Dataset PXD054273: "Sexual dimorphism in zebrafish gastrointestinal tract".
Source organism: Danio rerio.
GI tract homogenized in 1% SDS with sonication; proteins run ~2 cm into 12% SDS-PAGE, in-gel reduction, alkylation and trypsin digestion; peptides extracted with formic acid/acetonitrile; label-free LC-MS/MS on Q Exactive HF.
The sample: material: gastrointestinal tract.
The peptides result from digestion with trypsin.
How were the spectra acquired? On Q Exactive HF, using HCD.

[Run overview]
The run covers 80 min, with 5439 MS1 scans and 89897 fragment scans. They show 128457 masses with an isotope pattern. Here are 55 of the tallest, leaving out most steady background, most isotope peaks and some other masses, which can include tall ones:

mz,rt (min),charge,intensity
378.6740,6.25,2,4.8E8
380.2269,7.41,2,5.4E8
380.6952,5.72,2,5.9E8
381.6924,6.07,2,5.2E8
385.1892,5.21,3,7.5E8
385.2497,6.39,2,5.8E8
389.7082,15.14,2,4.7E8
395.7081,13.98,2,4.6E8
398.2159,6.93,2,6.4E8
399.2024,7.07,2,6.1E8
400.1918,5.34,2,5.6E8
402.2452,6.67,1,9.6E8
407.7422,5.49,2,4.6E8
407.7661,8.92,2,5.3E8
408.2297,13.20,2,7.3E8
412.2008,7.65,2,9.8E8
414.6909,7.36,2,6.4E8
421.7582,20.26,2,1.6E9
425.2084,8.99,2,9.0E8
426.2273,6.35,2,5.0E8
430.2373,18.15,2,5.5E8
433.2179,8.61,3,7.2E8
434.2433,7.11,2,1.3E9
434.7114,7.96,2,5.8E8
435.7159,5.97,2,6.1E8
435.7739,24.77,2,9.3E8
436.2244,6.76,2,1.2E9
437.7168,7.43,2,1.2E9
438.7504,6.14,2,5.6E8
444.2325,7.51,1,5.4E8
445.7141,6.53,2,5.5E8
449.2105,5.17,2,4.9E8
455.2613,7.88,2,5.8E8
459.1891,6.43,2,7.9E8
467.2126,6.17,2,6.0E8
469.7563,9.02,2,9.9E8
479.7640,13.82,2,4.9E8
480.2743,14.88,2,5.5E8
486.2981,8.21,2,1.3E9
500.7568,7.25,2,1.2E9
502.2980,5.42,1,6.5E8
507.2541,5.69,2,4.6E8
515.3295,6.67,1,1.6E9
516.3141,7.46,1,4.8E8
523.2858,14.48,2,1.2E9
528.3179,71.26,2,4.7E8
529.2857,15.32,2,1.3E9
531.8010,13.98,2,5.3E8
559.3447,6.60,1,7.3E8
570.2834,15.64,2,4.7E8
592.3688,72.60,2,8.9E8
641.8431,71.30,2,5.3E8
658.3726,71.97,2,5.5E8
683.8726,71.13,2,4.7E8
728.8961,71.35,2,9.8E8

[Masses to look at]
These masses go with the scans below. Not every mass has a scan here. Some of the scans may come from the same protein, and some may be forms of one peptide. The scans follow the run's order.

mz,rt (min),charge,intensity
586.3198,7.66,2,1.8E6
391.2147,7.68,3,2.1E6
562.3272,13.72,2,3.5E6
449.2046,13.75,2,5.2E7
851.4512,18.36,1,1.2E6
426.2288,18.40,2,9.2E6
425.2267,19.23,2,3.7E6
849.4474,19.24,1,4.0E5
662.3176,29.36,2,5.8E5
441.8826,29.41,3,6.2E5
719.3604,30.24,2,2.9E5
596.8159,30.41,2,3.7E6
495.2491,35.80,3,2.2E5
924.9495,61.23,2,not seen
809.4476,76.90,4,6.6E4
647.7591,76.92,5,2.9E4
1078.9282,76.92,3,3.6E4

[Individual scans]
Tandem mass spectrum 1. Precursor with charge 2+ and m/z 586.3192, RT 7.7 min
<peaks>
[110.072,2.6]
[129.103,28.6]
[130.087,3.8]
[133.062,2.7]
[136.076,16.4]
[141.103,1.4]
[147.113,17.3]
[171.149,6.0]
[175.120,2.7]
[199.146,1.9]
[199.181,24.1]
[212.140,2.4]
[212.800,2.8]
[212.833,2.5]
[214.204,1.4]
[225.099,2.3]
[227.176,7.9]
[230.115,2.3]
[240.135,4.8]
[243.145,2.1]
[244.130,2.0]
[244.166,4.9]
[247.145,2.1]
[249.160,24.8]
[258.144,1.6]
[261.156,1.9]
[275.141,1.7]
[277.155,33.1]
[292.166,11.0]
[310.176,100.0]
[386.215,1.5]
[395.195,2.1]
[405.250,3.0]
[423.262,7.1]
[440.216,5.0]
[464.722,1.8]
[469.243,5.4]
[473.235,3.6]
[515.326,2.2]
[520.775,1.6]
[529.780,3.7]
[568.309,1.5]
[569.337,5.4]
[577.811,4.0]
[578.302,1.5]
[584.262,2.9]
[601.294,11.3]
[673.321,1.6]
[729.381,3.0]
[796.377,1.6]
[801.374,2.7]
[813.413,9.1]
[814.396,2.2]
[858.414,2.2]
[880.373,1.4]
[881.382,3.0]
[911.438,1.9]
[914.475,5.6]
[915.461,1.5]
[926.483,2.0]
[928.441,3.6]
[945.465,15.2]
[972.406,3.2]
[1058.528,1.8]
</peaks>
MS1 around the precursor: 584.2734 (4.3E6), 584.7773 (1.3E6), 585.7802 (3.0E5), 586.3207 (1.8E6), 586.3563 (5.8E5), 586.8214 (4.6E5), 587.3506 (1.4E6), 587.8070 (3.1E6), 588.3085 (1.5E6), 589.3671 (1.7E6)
Annotation: 133.062 is y1, 261.156 is y2, 601.294 is y5, 729.381 is y6, 945.465 is y8, 473.235 is y8²⁺, 529.780 is y9²⁺, 227.176 is b2, 243.145 is y2-H2O, 244.130 is y2-NH3, 584.262 is y5-NH3, 928.441 is y8-NH3, 464.722 is y8-NH3²⁺, 520.775 is y9-H2O²⁺, 199.181 is a2, 577.811 is p-NH3²⁺, 469.243 is internal-KPEN
Likeliest peptide: LLSEKPENKN
Confidence in the match: 99%

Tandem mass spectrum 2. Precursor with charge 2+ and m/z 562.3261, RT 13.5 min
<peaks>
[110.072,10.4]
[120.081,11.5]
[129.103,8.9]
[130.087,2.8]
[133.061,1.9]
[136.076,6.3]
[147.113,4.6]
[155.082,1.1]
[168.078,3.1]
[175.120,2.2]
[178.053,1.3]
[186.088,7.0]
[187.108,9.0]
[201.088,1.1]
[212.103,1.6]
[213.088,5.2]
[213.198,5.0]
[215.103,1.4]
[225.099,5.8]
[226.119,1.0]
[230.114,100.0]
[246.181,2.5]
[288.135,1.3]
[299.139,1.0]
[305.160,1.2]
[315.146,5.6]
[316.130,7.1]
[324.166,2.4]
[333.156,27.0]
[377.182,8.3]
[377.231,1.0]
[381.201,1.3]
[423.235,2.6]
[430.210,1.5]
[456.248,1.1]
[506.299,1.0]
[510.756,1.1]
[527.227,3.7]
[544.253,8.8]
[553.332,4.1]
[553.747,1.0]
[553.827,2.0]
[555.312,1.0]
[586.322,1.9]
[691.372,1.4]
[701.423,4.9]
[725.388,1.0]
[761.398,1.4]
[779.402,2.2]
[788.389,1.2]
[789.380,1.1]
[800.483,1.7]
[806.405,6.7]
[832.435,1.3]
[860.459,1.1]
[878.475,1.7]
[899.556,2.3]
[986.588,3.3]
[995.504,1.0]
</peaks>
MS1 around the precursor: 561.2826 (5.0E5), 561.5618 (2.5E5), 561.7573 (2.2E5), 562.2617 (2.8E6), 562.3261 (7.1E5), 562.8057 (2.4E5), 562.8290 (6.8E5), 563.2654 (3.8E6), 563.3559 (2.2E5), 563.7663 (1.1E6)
Annotation: 147.113 is y1, 246.181 is y2, 701.423 is y7, 800.483 is y8, 899.556 is y9, 986.588 is y10, 225.099 is b2, 324.166 is b3, 423.235 is b4, 779.402 is b8, 878.475 is b9, 129.103 is y1-H2O, 130.087 is y1-NH3, 761.398 is b8-H2O, 381.201 is b8-H2O²⁺, 860.459 is b9-H2O, 110.072 is imm H
Likeliest peptide: HSVVPTSAVVK
Confidence in the match: 99%

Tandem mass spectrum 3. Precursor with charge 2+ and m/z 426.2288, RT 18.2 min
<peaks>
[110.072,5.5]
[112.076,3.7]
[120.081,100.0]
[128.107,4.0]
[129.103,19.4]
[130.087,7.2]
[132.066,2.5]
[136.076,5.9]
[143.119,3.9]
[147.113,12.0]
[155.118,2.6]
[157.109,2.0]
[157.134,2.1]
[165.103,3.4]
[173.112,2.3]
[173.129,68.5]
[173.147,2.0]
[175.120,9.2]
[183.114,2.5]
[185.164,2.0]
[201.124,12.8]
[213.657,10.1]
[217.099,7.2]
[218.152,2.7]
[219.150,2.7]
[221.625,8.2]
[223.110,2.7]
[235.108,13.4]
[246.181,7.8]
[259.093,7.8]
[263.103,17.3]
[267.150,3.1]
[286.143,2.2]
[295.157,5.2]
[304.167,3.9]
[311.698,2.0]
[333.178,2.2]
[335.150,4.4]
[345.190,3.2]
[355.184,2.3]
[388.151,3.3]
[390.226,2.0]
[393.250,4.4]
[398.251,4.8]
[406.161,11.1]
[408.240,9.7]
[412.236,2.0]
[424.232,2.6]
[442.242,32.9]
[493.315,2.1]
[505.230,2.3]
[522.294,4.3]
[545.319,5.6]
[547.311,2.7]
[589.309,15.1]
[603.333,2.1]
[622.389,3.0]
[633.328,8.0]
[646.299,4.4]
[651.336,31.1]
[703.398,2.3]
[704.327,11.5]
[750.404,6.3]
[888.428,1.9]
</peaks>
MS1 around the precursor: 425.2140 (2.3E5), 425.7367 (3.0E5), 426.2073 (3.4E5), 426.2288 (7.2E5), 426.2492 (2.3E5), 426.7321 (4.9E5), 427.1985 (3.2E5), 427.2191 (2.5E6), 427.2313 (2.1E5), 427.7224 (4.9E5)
Annotation: 147.113 is y1, 246.181 is y2, 393.250 is y3, 522.294 is y4, 651.336 is y5, 750.404 is y6, 201.124 is b2, 129.103 is y1-H2O, 130.087 is y1-NH3, 633.328 is y5-H2O, 183.114 is b2-H2O, 173.129 is a2, 259.093 is internal-EE, 388.151 is internal-EEF-H2O, 406.161 is internal-EEF, 505.230 is internal-VEEF, 120.081 is imm F
Likeliest peptide: TVEEFVK
Confidence in the match: 99%

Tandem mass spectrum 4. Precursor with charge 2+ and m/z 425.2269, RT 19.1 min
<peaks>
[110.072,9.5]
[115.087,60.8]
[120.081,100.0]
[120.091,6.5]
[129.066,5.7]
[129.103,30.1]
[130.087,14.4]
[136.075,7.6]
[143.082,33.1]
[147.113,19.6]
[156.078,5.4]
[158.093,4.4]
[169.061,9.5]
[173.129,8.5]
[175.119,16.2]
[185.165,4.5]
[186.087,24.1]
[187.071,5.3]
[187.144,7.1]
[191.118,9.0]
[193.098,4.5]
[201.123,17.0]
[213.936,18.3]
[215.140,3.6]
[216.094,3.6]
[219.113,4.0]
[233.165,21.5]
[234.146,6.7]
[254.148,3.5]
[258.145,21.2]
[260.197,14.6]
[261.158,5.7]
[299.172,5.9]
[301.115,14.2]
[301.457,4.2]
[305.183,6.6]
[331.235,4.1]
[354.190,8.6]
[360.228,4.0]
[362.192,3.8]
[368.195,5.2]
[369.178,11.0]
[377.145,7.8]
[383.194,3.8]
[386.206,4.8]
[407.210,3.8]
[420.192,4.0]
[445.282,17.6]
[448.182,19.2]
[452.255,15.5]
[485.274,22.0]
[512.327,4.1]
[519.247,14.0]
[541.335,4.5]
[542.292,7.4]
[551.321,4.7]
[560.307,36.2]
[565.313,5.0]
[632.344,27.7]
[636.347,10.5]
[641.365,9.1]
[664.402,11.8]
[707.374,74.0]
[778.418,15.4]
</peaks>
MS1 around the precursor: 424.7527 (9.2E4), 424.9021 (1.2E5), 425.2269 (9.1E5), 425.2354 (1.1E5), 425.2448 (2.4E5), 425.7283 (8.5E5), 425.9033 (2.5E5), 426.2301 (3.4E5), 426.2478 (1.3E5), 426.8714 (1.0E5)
Annotation: 147.113 is y1, 260.197 is y2, 331.235 is y3, 445.282 is y4, 560.307 is y5, 707.374 is y6, 354.190 is y6²⁺, 778.418 is y7, 143.082 is b2, 129.103 is y1-H2O, 130.087 is y1-NH3, 542.292 is y5-H2O, 115.087 is a2, 158.093 is internal-NA-CO, 186.087 is internal-NA, 191.118 is internal-AF-CO, 219.113 is internal-AF, 299.172 is internal-NAL, 301.115 is internal-DNA, 377.145 is internal-FDN, 448.182 is internal-AFDN, 120.081 is imm F
Likeliest peptide: AAFDNALK
Confidence in the match: 99%

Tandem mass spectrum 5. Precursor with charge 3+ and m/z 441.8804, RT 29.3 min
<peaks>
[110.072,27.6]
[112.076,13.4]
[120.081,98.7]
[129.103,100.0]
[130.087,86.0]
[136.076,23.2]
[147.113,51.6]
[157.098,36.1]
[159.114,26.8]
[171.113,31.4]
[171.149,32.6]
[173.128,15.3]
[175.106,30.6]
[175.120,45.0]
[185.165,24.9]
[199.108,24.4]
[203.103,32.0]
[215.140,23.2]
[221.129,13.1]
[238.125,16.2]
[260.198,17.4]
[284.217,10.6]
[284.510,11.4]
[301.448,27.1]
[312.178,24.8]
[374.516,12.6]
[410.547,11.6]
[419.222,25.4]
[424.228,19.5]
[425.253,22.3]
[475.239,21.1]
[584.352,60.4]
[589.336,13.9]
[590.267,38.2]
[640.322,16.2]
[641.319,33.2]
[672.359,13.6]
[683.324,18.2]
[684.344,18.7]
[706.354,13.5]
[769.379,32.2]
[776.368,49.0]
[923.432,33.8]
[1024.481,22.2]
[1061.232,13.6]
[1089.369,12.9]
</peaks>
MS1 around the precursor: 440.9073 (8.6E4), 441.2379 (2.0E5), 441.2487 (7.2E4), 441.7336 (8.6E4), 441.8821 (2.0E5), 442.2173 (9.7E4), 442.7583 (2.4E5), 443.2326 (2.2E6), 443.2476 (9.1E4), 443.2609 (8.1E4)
Annotation: 175.120 is y1, 312.178 is y2, 475.239 is y3, 238.125 is y3²⁺, 590.267 is y4, 776.368 is y6, 923.432 is y7, 1024.481 is y8, 374.516 is y9³⁺, 203.103 is b2, 175.106 is a2, 110.072 is imm H, 120.081 is imm F, 136.076 is imm Y
Likeliest peptide: TTPTFSVDYHR
Confidence in the match: 99%

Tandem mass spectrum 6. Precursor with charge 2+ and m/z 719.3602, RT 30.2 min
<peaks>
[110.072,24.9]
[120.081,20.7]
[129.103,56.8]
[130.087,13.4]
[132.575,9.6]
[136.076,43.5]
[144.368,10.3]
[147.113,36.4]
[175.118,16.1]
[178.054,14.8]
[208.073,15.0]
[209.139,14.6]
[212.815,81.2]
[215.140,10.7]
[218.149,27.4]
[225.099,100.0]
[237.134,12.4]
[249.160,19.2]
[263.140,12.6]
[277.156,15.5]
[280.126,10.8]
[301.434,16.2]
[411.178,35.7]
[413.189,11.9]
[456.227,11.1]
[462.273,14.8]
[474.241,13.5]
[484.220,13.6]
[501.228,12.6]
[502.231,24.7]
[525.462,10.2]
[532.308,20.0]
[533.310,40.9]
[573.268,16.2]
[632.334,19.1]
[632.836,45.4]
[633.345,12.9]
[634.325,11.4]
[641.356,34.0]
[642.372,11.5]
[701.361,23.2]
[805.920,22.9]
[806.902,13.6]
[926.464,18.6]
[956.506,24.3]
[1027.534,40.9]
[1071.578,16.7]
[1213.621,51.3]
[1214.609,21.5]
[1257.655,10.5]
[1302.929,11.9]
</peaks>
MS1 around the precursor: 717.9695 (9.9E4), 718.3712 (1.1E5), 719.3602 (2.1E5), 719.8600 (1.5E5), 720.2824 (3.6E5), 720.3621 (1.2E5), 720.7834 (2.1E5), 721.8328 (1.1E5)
Annotation: 147.113 is y1, 641.356 is y7, 956.506 is y10, 1027.534 is y11, 1213.621 is y12, 225.099 is b2, 411.178 is b3, 129.103 is y1-H2O, 130.087 is y1-NH3, 110.072 is imm H
Likeliest peptide: SHWADLSPGSGPVK
Confidence in the match: 90%

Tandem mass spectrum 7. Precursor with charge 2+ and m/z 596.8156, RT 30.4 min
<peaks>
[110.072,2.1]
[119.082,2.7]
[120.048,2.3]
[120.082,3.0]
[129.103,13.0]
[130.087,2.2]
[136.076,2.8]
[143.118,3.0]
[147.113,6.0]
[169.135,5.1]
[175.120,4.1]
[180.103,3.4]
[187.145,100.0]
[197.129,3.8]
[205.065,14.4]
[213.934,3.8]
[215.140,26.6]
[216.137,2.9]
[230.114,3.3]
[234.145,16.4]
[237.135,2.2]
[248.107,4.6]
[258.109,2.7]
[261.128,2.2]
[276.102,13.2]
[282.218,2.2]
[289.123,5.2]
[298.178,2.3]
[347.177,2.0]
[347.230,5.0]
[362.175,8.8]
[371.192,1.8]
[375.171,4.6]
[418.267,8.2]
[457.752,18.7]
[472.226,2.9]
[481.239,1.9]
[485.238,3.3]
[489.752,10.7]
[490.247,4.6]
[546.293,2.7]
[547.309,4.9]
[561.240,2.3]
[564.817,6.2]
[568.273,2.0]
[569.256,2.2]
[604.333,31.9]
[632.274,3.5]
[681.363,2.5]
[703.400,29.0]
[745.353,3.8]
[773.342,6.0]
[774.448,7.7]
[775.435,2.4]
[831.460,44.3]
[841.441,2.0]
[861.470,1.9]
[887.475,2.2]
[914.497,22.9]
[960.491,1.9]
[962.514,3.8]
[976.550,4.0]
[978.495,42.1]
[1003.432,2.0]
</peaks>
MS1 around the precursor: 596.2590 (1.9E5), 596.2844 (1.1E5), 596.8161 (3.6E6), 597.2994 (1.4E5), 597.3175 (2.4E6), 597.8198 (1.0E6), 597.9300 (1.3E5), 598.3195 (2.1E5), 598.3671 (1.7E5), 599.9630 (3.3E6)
Annotation: 147.113 is y1, 234.145 is y2, 347.230 is y3, 418.267 is y4, 547.309 is y5, 604.333 is y6, 703.400 is y7, 831.460 is y9, 978.495 is y10, 489.752 is y10²⁺, 546.293 is y11²⁺, 215.140 is b2, 362.175 is b3, 129.103 is y1-H2O, 130.087 is y1-NH3, 216.137 is y2-H2O, 914.497 is y10-CH4SO, 960.491 is y10-H2O, 457.752 is y10-CH4SO²⁺, 481.239 is y10-NH3²⁺, 197.129 is b2-H2O, 298.178 is b3-CH4SO, 472.226 is b5-H2O, 187.145 is a2, 564.817 is p-CH4SO²⁺, 205.065 is internal-M[Oxidation]G, 258.109 is internal-GEA, 261.128 is internal-IM[Oxidation], 276.102 is internal-M[Oxidation]GA, 371.192 is internal-GEAI, 375.171 is internal-M[Oxidation]GAV
Likeliest peptide: TIM[Oxidation]GAVGEAISK
Confidence in the match: 99%

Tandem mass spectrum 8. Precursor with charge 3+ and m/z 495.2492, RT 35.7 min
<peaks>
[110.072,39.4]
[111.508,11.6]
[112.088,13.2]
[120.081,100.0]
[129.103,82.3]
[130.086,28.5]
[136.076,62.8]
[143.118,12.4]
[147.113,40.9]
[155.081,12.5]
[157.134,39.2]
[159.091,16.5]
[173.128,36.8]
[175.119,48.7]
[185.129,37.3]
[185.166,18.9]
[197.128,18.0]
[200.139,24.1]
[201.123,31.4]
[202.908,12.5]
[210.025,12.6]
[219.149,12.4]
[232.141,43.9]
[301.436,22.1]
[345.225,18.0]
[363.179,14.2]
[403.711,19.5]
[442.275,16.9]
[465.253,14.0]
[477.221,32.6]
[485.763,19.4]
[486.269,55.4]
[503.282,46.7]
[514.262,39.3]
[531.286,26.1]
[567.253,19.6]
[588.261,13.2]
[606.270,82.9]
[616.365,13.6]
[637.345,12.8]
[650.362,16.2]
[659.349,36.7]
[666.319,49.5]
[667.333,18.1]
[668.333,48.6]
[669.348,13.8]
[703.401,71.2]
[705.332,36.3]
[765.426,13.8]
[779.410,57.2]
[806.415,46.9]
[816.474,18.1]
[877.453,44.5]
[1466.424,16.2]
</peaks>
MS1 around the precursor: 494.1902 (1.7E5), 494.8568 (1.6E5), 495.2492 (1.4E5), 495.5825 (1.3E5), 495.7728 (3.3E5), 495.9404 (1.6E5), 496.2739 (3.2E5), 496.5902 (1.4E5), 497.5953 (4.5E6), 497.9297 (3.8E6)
Annotation: 175.119 is y1, 232.141 is y2, 363.179 is y3, 477.221 is y4, 606.270 is y5, 705.332 is y6, 567.253 is b6, 666.319 is b7, 779.410 is b8, 588.261 is y5-H2O, 669.348 is y12-H2O²⁺, 110.072 is imm H, 112.088 is imm R-NH3
Likeliest peptide: AGSHVDVLVENMGR
Confidence in the match: 99%
Looks chimeric with: VKGDNPGISIGDIAK (3+), giving 147.113 is y1, 503.282 is y5, 514.262 is b5, 616.365 is y6, 668.333 is b7, 703.401 is y7

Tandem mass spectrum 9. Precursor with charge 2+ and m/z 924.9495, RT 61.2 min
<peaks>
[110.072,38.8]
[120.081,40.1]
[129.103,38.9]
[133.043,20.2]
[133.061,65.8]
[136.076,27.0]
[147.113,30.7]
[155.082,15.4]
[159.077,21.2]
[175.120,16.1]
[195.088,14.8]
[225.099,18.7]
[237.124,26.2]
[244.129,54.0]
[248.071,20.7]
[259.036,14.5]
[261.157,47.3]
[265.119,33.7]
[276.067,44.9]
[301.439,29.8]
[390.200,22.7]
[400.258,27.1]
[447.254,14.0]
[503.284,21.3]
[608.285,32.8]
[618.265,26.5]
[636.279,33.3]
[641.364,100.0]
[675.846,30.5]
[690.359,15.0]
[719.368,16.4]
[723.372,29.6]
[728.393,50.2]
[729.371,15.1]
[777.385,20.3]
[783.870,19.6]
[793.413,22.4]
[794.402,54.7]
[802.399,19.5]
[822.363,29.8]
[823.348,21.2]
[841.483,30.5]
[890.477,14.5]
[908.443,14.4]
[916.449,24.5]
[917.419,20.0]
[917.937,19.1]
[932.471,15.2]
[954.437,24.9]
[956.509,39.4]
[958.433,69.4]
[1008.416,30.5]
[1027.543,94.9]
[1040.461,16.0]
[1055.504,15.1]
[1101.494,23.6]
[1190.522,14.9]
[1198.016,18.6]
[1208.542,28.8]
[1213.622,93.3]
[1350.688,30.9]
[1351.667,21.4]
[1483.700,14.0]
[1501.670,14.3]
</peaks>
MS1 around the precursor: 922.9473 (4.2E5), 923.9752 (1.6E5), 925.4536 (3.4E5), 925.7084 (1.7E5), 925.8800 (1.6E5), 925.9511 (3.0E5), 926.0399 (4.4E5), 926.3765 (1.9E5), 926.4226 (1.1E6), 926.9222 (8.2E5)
Relative to scan 6, the neutral mass is about 411.18 Da heavier. The peaks in common include scan 6's y1, y7, y10, y11 and y12. Moved by the same mass: that scan's b2 to 636.279 (b5 here), b3 to 822.363 (b6 here).
Annotation: 147.113 is y1, 400.258 is y4, 641.364 is y7, 728.393 is y8, 841.483 is y9, 956.509 is y10, 1027.543 is y11, 1213.622 is y12, 1350.688 is y13, 675.846 is y13²⁺, 719.368 is y14²⁺, 265.119 is b2, 636.279 is b5, 822.363 is b6, 1008.416 is b8, 1208.542 is b10, 129.103 is y1-H2O, 618.265 is b5-H2O, 1190.522 is b10-H2O, 237.124 is a2, 608.285 is a5, 916.449 is p-NH3²⁺, 155.082 is internal-PG, 225.099 is internal-SH, 110.072 is imm H, 120.081 is imm F, 136.076 is imm Y
Likeliest peptide: TYFSHWADLSPGSGPVK
Confidence in the match: 99%

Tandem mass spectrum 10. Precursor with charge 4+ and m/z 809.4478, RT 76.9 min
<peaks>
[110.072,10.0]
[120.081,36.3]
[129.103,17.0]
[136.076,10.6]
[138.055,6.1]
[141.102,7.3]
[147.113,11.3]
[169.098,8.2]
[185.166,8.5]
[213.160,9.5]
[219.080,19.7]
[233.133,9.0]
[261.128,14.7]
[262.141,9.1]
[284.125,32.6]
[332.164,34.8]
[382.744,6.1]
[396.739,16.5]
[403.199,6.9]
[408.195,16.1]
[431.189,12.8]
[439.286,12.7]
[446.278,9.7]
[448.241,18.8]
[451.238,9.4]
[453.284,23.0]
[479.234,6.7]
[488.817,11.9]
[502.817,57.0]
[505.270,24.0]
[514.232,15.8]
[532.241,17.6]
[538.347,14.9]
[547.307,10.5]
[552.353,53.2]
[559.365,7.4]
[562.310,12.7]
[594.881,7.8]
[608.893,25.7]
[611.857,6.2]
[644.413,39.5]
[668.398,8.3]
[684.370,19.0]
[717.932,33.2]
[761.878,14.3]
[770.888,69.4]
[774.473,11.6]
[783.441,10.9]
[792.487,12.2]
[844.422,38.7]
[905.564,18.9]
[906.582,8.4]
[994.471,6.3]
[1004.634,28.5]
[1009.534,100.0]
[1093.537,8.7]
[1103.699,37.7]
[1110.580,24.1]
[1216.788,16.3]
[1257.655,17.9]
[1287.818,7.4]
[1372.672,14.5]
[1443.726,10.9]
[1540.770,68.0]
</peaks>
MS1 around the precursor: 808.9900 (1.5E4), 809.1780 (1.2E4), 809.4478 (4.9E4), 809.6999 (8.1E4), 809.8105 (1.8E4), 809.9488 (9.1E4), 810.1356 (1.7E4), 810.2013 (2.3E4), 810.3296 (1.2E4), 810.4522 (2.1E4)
Annotation: 147.113 is y1, 262.141 is y2, 448.241 is y4, 547.307 is y5, 684.370 is y6, 783.441 is y7, 1009.534 is y9, 505.270 is y9²⁺, 1110.580 is y10, 1257.655 is y11, 1372.672 is y12, 1443.726 is y13, 1540.770 is y14, 770.888 is y14²⁺, 844.422 is y15²⁺, 396.739 is b7²⁺, 905.564 is b8, 453.284 is b8²⁺, 1004.634 is b9, 502.817 is b9²⁺, 1103.699 is b10, 552.353 is b10²⁺, 1216.788 is b11, 608.893 is b11²⁺, 1287.818 is b12, 644.413 is b12²⁺, 717.932 is b13²⁺, 774.473 is b14²⁺, 129.103 is y1-H2O, 761.878 is y14-H2O²⁺, 141.102 is internal-PA-CO, 169.098 is internal-PA, 185.166 is internal-VI-CO, 213.160 is internal-VI, 219.080 is internal-AM[Oxidation], 233.133 is internal-M[Oxidation]L-CO, 261.128 is internal-M[Oxidation]L, 284.125 is internal-PAD, 332.164 is internal-IAM[Oxidation], 408.195 is internal-M[Oxidation]LF, 479.234 is internal-AM[Oxidation]LF, 532.241 is internal-PADFT, 110.072 is imm H, 120.081 is imm F
Likeliest peptide: KILSHNVIVVIAM[Oxidation]LFPADFTPEVHVSVDK
Confidence in the match: 99%

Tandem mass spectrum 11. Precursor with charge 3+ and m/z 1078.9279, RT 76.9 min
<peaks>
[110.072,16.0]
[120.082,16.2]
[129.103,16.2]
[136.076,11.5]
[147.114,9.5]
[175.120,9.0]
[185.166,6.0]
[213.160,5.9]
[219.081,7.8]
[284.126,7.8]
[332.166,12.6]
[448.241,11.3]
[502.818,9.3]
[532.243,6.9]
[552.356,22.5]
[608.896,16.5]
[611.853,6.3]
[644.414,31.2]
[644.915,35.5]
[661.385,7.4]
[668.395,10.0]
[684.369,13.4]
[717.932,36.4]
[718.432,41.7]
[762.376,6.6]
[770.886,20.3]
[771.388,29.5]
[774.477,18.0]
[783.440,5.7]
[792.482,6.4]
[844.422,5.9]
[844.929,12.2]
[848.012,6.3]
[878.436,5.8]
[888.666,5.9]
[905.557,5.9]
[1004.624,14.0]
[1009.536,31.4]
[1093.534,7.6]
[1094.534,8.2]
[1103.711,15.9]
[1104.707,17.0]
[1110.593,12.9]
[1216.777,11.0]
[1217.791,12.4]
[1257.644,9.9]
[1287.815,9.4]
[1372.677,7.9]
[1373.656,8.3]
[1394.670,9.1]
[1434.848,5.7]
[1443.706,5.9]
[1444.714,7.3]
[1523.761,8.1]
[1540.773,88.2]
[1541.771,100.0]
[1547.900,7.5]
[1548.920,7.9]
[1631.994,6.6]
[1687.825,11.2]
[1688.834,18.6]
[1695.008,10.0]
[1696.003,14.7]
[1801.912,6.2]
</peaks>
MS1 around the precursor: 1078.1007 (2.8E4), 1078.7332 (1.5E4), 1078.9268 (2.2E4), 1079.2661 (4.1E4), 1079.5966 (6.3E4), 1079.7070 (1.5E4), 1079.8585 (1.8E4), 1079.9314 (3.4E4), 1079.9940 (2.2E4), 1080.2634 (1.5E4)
The same neutral mass as scan 10, at another charge and at about the same time. The peaks in common include that scan's y9, y10, y11, y12, y13, y14, y14²⁺ and y15²⁺.
Annotation: 147.114 is y1, 448.241 is y4, 684.369 is y6, 783.440 is y7, 1009.536 is y9, 1110.593 is y10, 1257.644 is y11, 1372.677 is y12, 1443.706 is y13, 1540.773 is y14, 770.886 is y14²⁺, 1687.825 is y15, 844.422 is y15²⁺, 792.482 is b7, 905.557 is b8, 1004.624 is b9, 502.818 is b9²⁺, 1103.711 is b10, 552.356 is b10²⁺, 1216.777 is b11, 608.896 is b11²⁺, 1287.815 is b12, 644.414 is b12²⁺, 1434.848 is b13, 717.932 is b13²⁺, 774.477 is b14²⁺, 1695.008 is b15, 848.012 is b15²⁺, 129.103 is y1-H2O, 1523.761 is y14-NH3, 762.376 is y14-NH3²⁺, 185.166 is internal-VI-CO, 213.160 is internal-VI, 219.081 is internal-AM[Oxidation], 284.126 is internal-PAD, 332.166 is internal-IAM[Oxidation], 532.243 is internal-PADFT, 110.072 is imm H, 120.082 is imm F, 644.915 is b12²⁺ 13C, 718.432 is b13²⁺ 13C, 771.388 is y14²⁺ 13C, 1104.707 is b10 13C, 1217.791 is b11 13C, 1444.714 is y13 13C, 1541.771 is y14 13C, 1688.834 is y15 13C, 1696.003 is b15 13C
Likeliest peptide: KILSHNVIVVIAM[Oxidation]LFPADFTPEVHVSVDK
Confidence in the match: 99%

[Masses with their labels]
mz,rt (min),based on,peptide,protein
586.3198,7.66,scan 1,LLSEKPENKN,txnb
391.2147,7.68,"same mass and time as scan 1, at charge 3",LLSEKPENKN,txnb
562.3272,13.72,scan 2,HSVVPTSAVVK,glb1
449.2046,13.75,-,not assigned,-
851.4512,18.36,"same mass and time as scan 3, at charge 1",TVEEFVK,ethe1
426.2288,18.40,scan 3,TVEEFVK,ethe1
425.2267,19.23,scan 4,AAFDNALK,txnb
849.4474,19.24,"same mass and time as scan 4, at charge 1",AAFDNALK,txnb
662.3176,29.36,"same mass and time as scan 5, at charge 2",TTPTFSVDYHR,glb1
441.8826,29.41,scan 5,TTPTFSVDYHR,glb1
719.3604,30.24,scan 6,SHWADLSPGSGPVK,hbaa1 (or a close relative)
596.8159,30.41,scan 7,TIM[Oxidation]GAVGEAISK,hbaa1 (or a close relative)
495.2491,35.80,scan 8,AGSHVDVLVENMGR,glb1
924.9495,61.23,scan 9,TYFSHWADLSPGSGPVK,hbaa1 (or a close relative)
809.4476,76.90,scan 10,KILSHNVIVVIAM[Oxidation]LFPADFTPEVHVSVDK,hbaa1 (or a close relative)
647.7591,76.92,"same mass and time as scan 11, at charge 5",KILSHNVIVVIAM[Oxidation]LFPADFTPEVHVSVDK,hbaa1 (or a close relative)
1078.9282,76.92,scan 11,KILSHNVIVVIAM[Oxidation]LFPADFTPEVHVSVDK,hbaa1 (or a close relative)

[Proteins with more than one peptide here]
- Scans 1 and 4: 2 peptides of Thioredoxin (txnb, Q6DGI6). These scans cover residues 9-16 and 44-53 of its 107 residues.
- Scans 2, 5 and 8: 3 peptides of Beta-galactosidase (glb1, Q56A50). These scans cover residues 22-32, 275-285 and 463-476 of its 651 residues.
- Scans 6, 7, 9, 10 and 11: 4 peptides of Hemoglobin subunit alpha (hbaa1, Q90487). These scans cover residues 42-58, 63-74 and 101-129 of its 143 residues.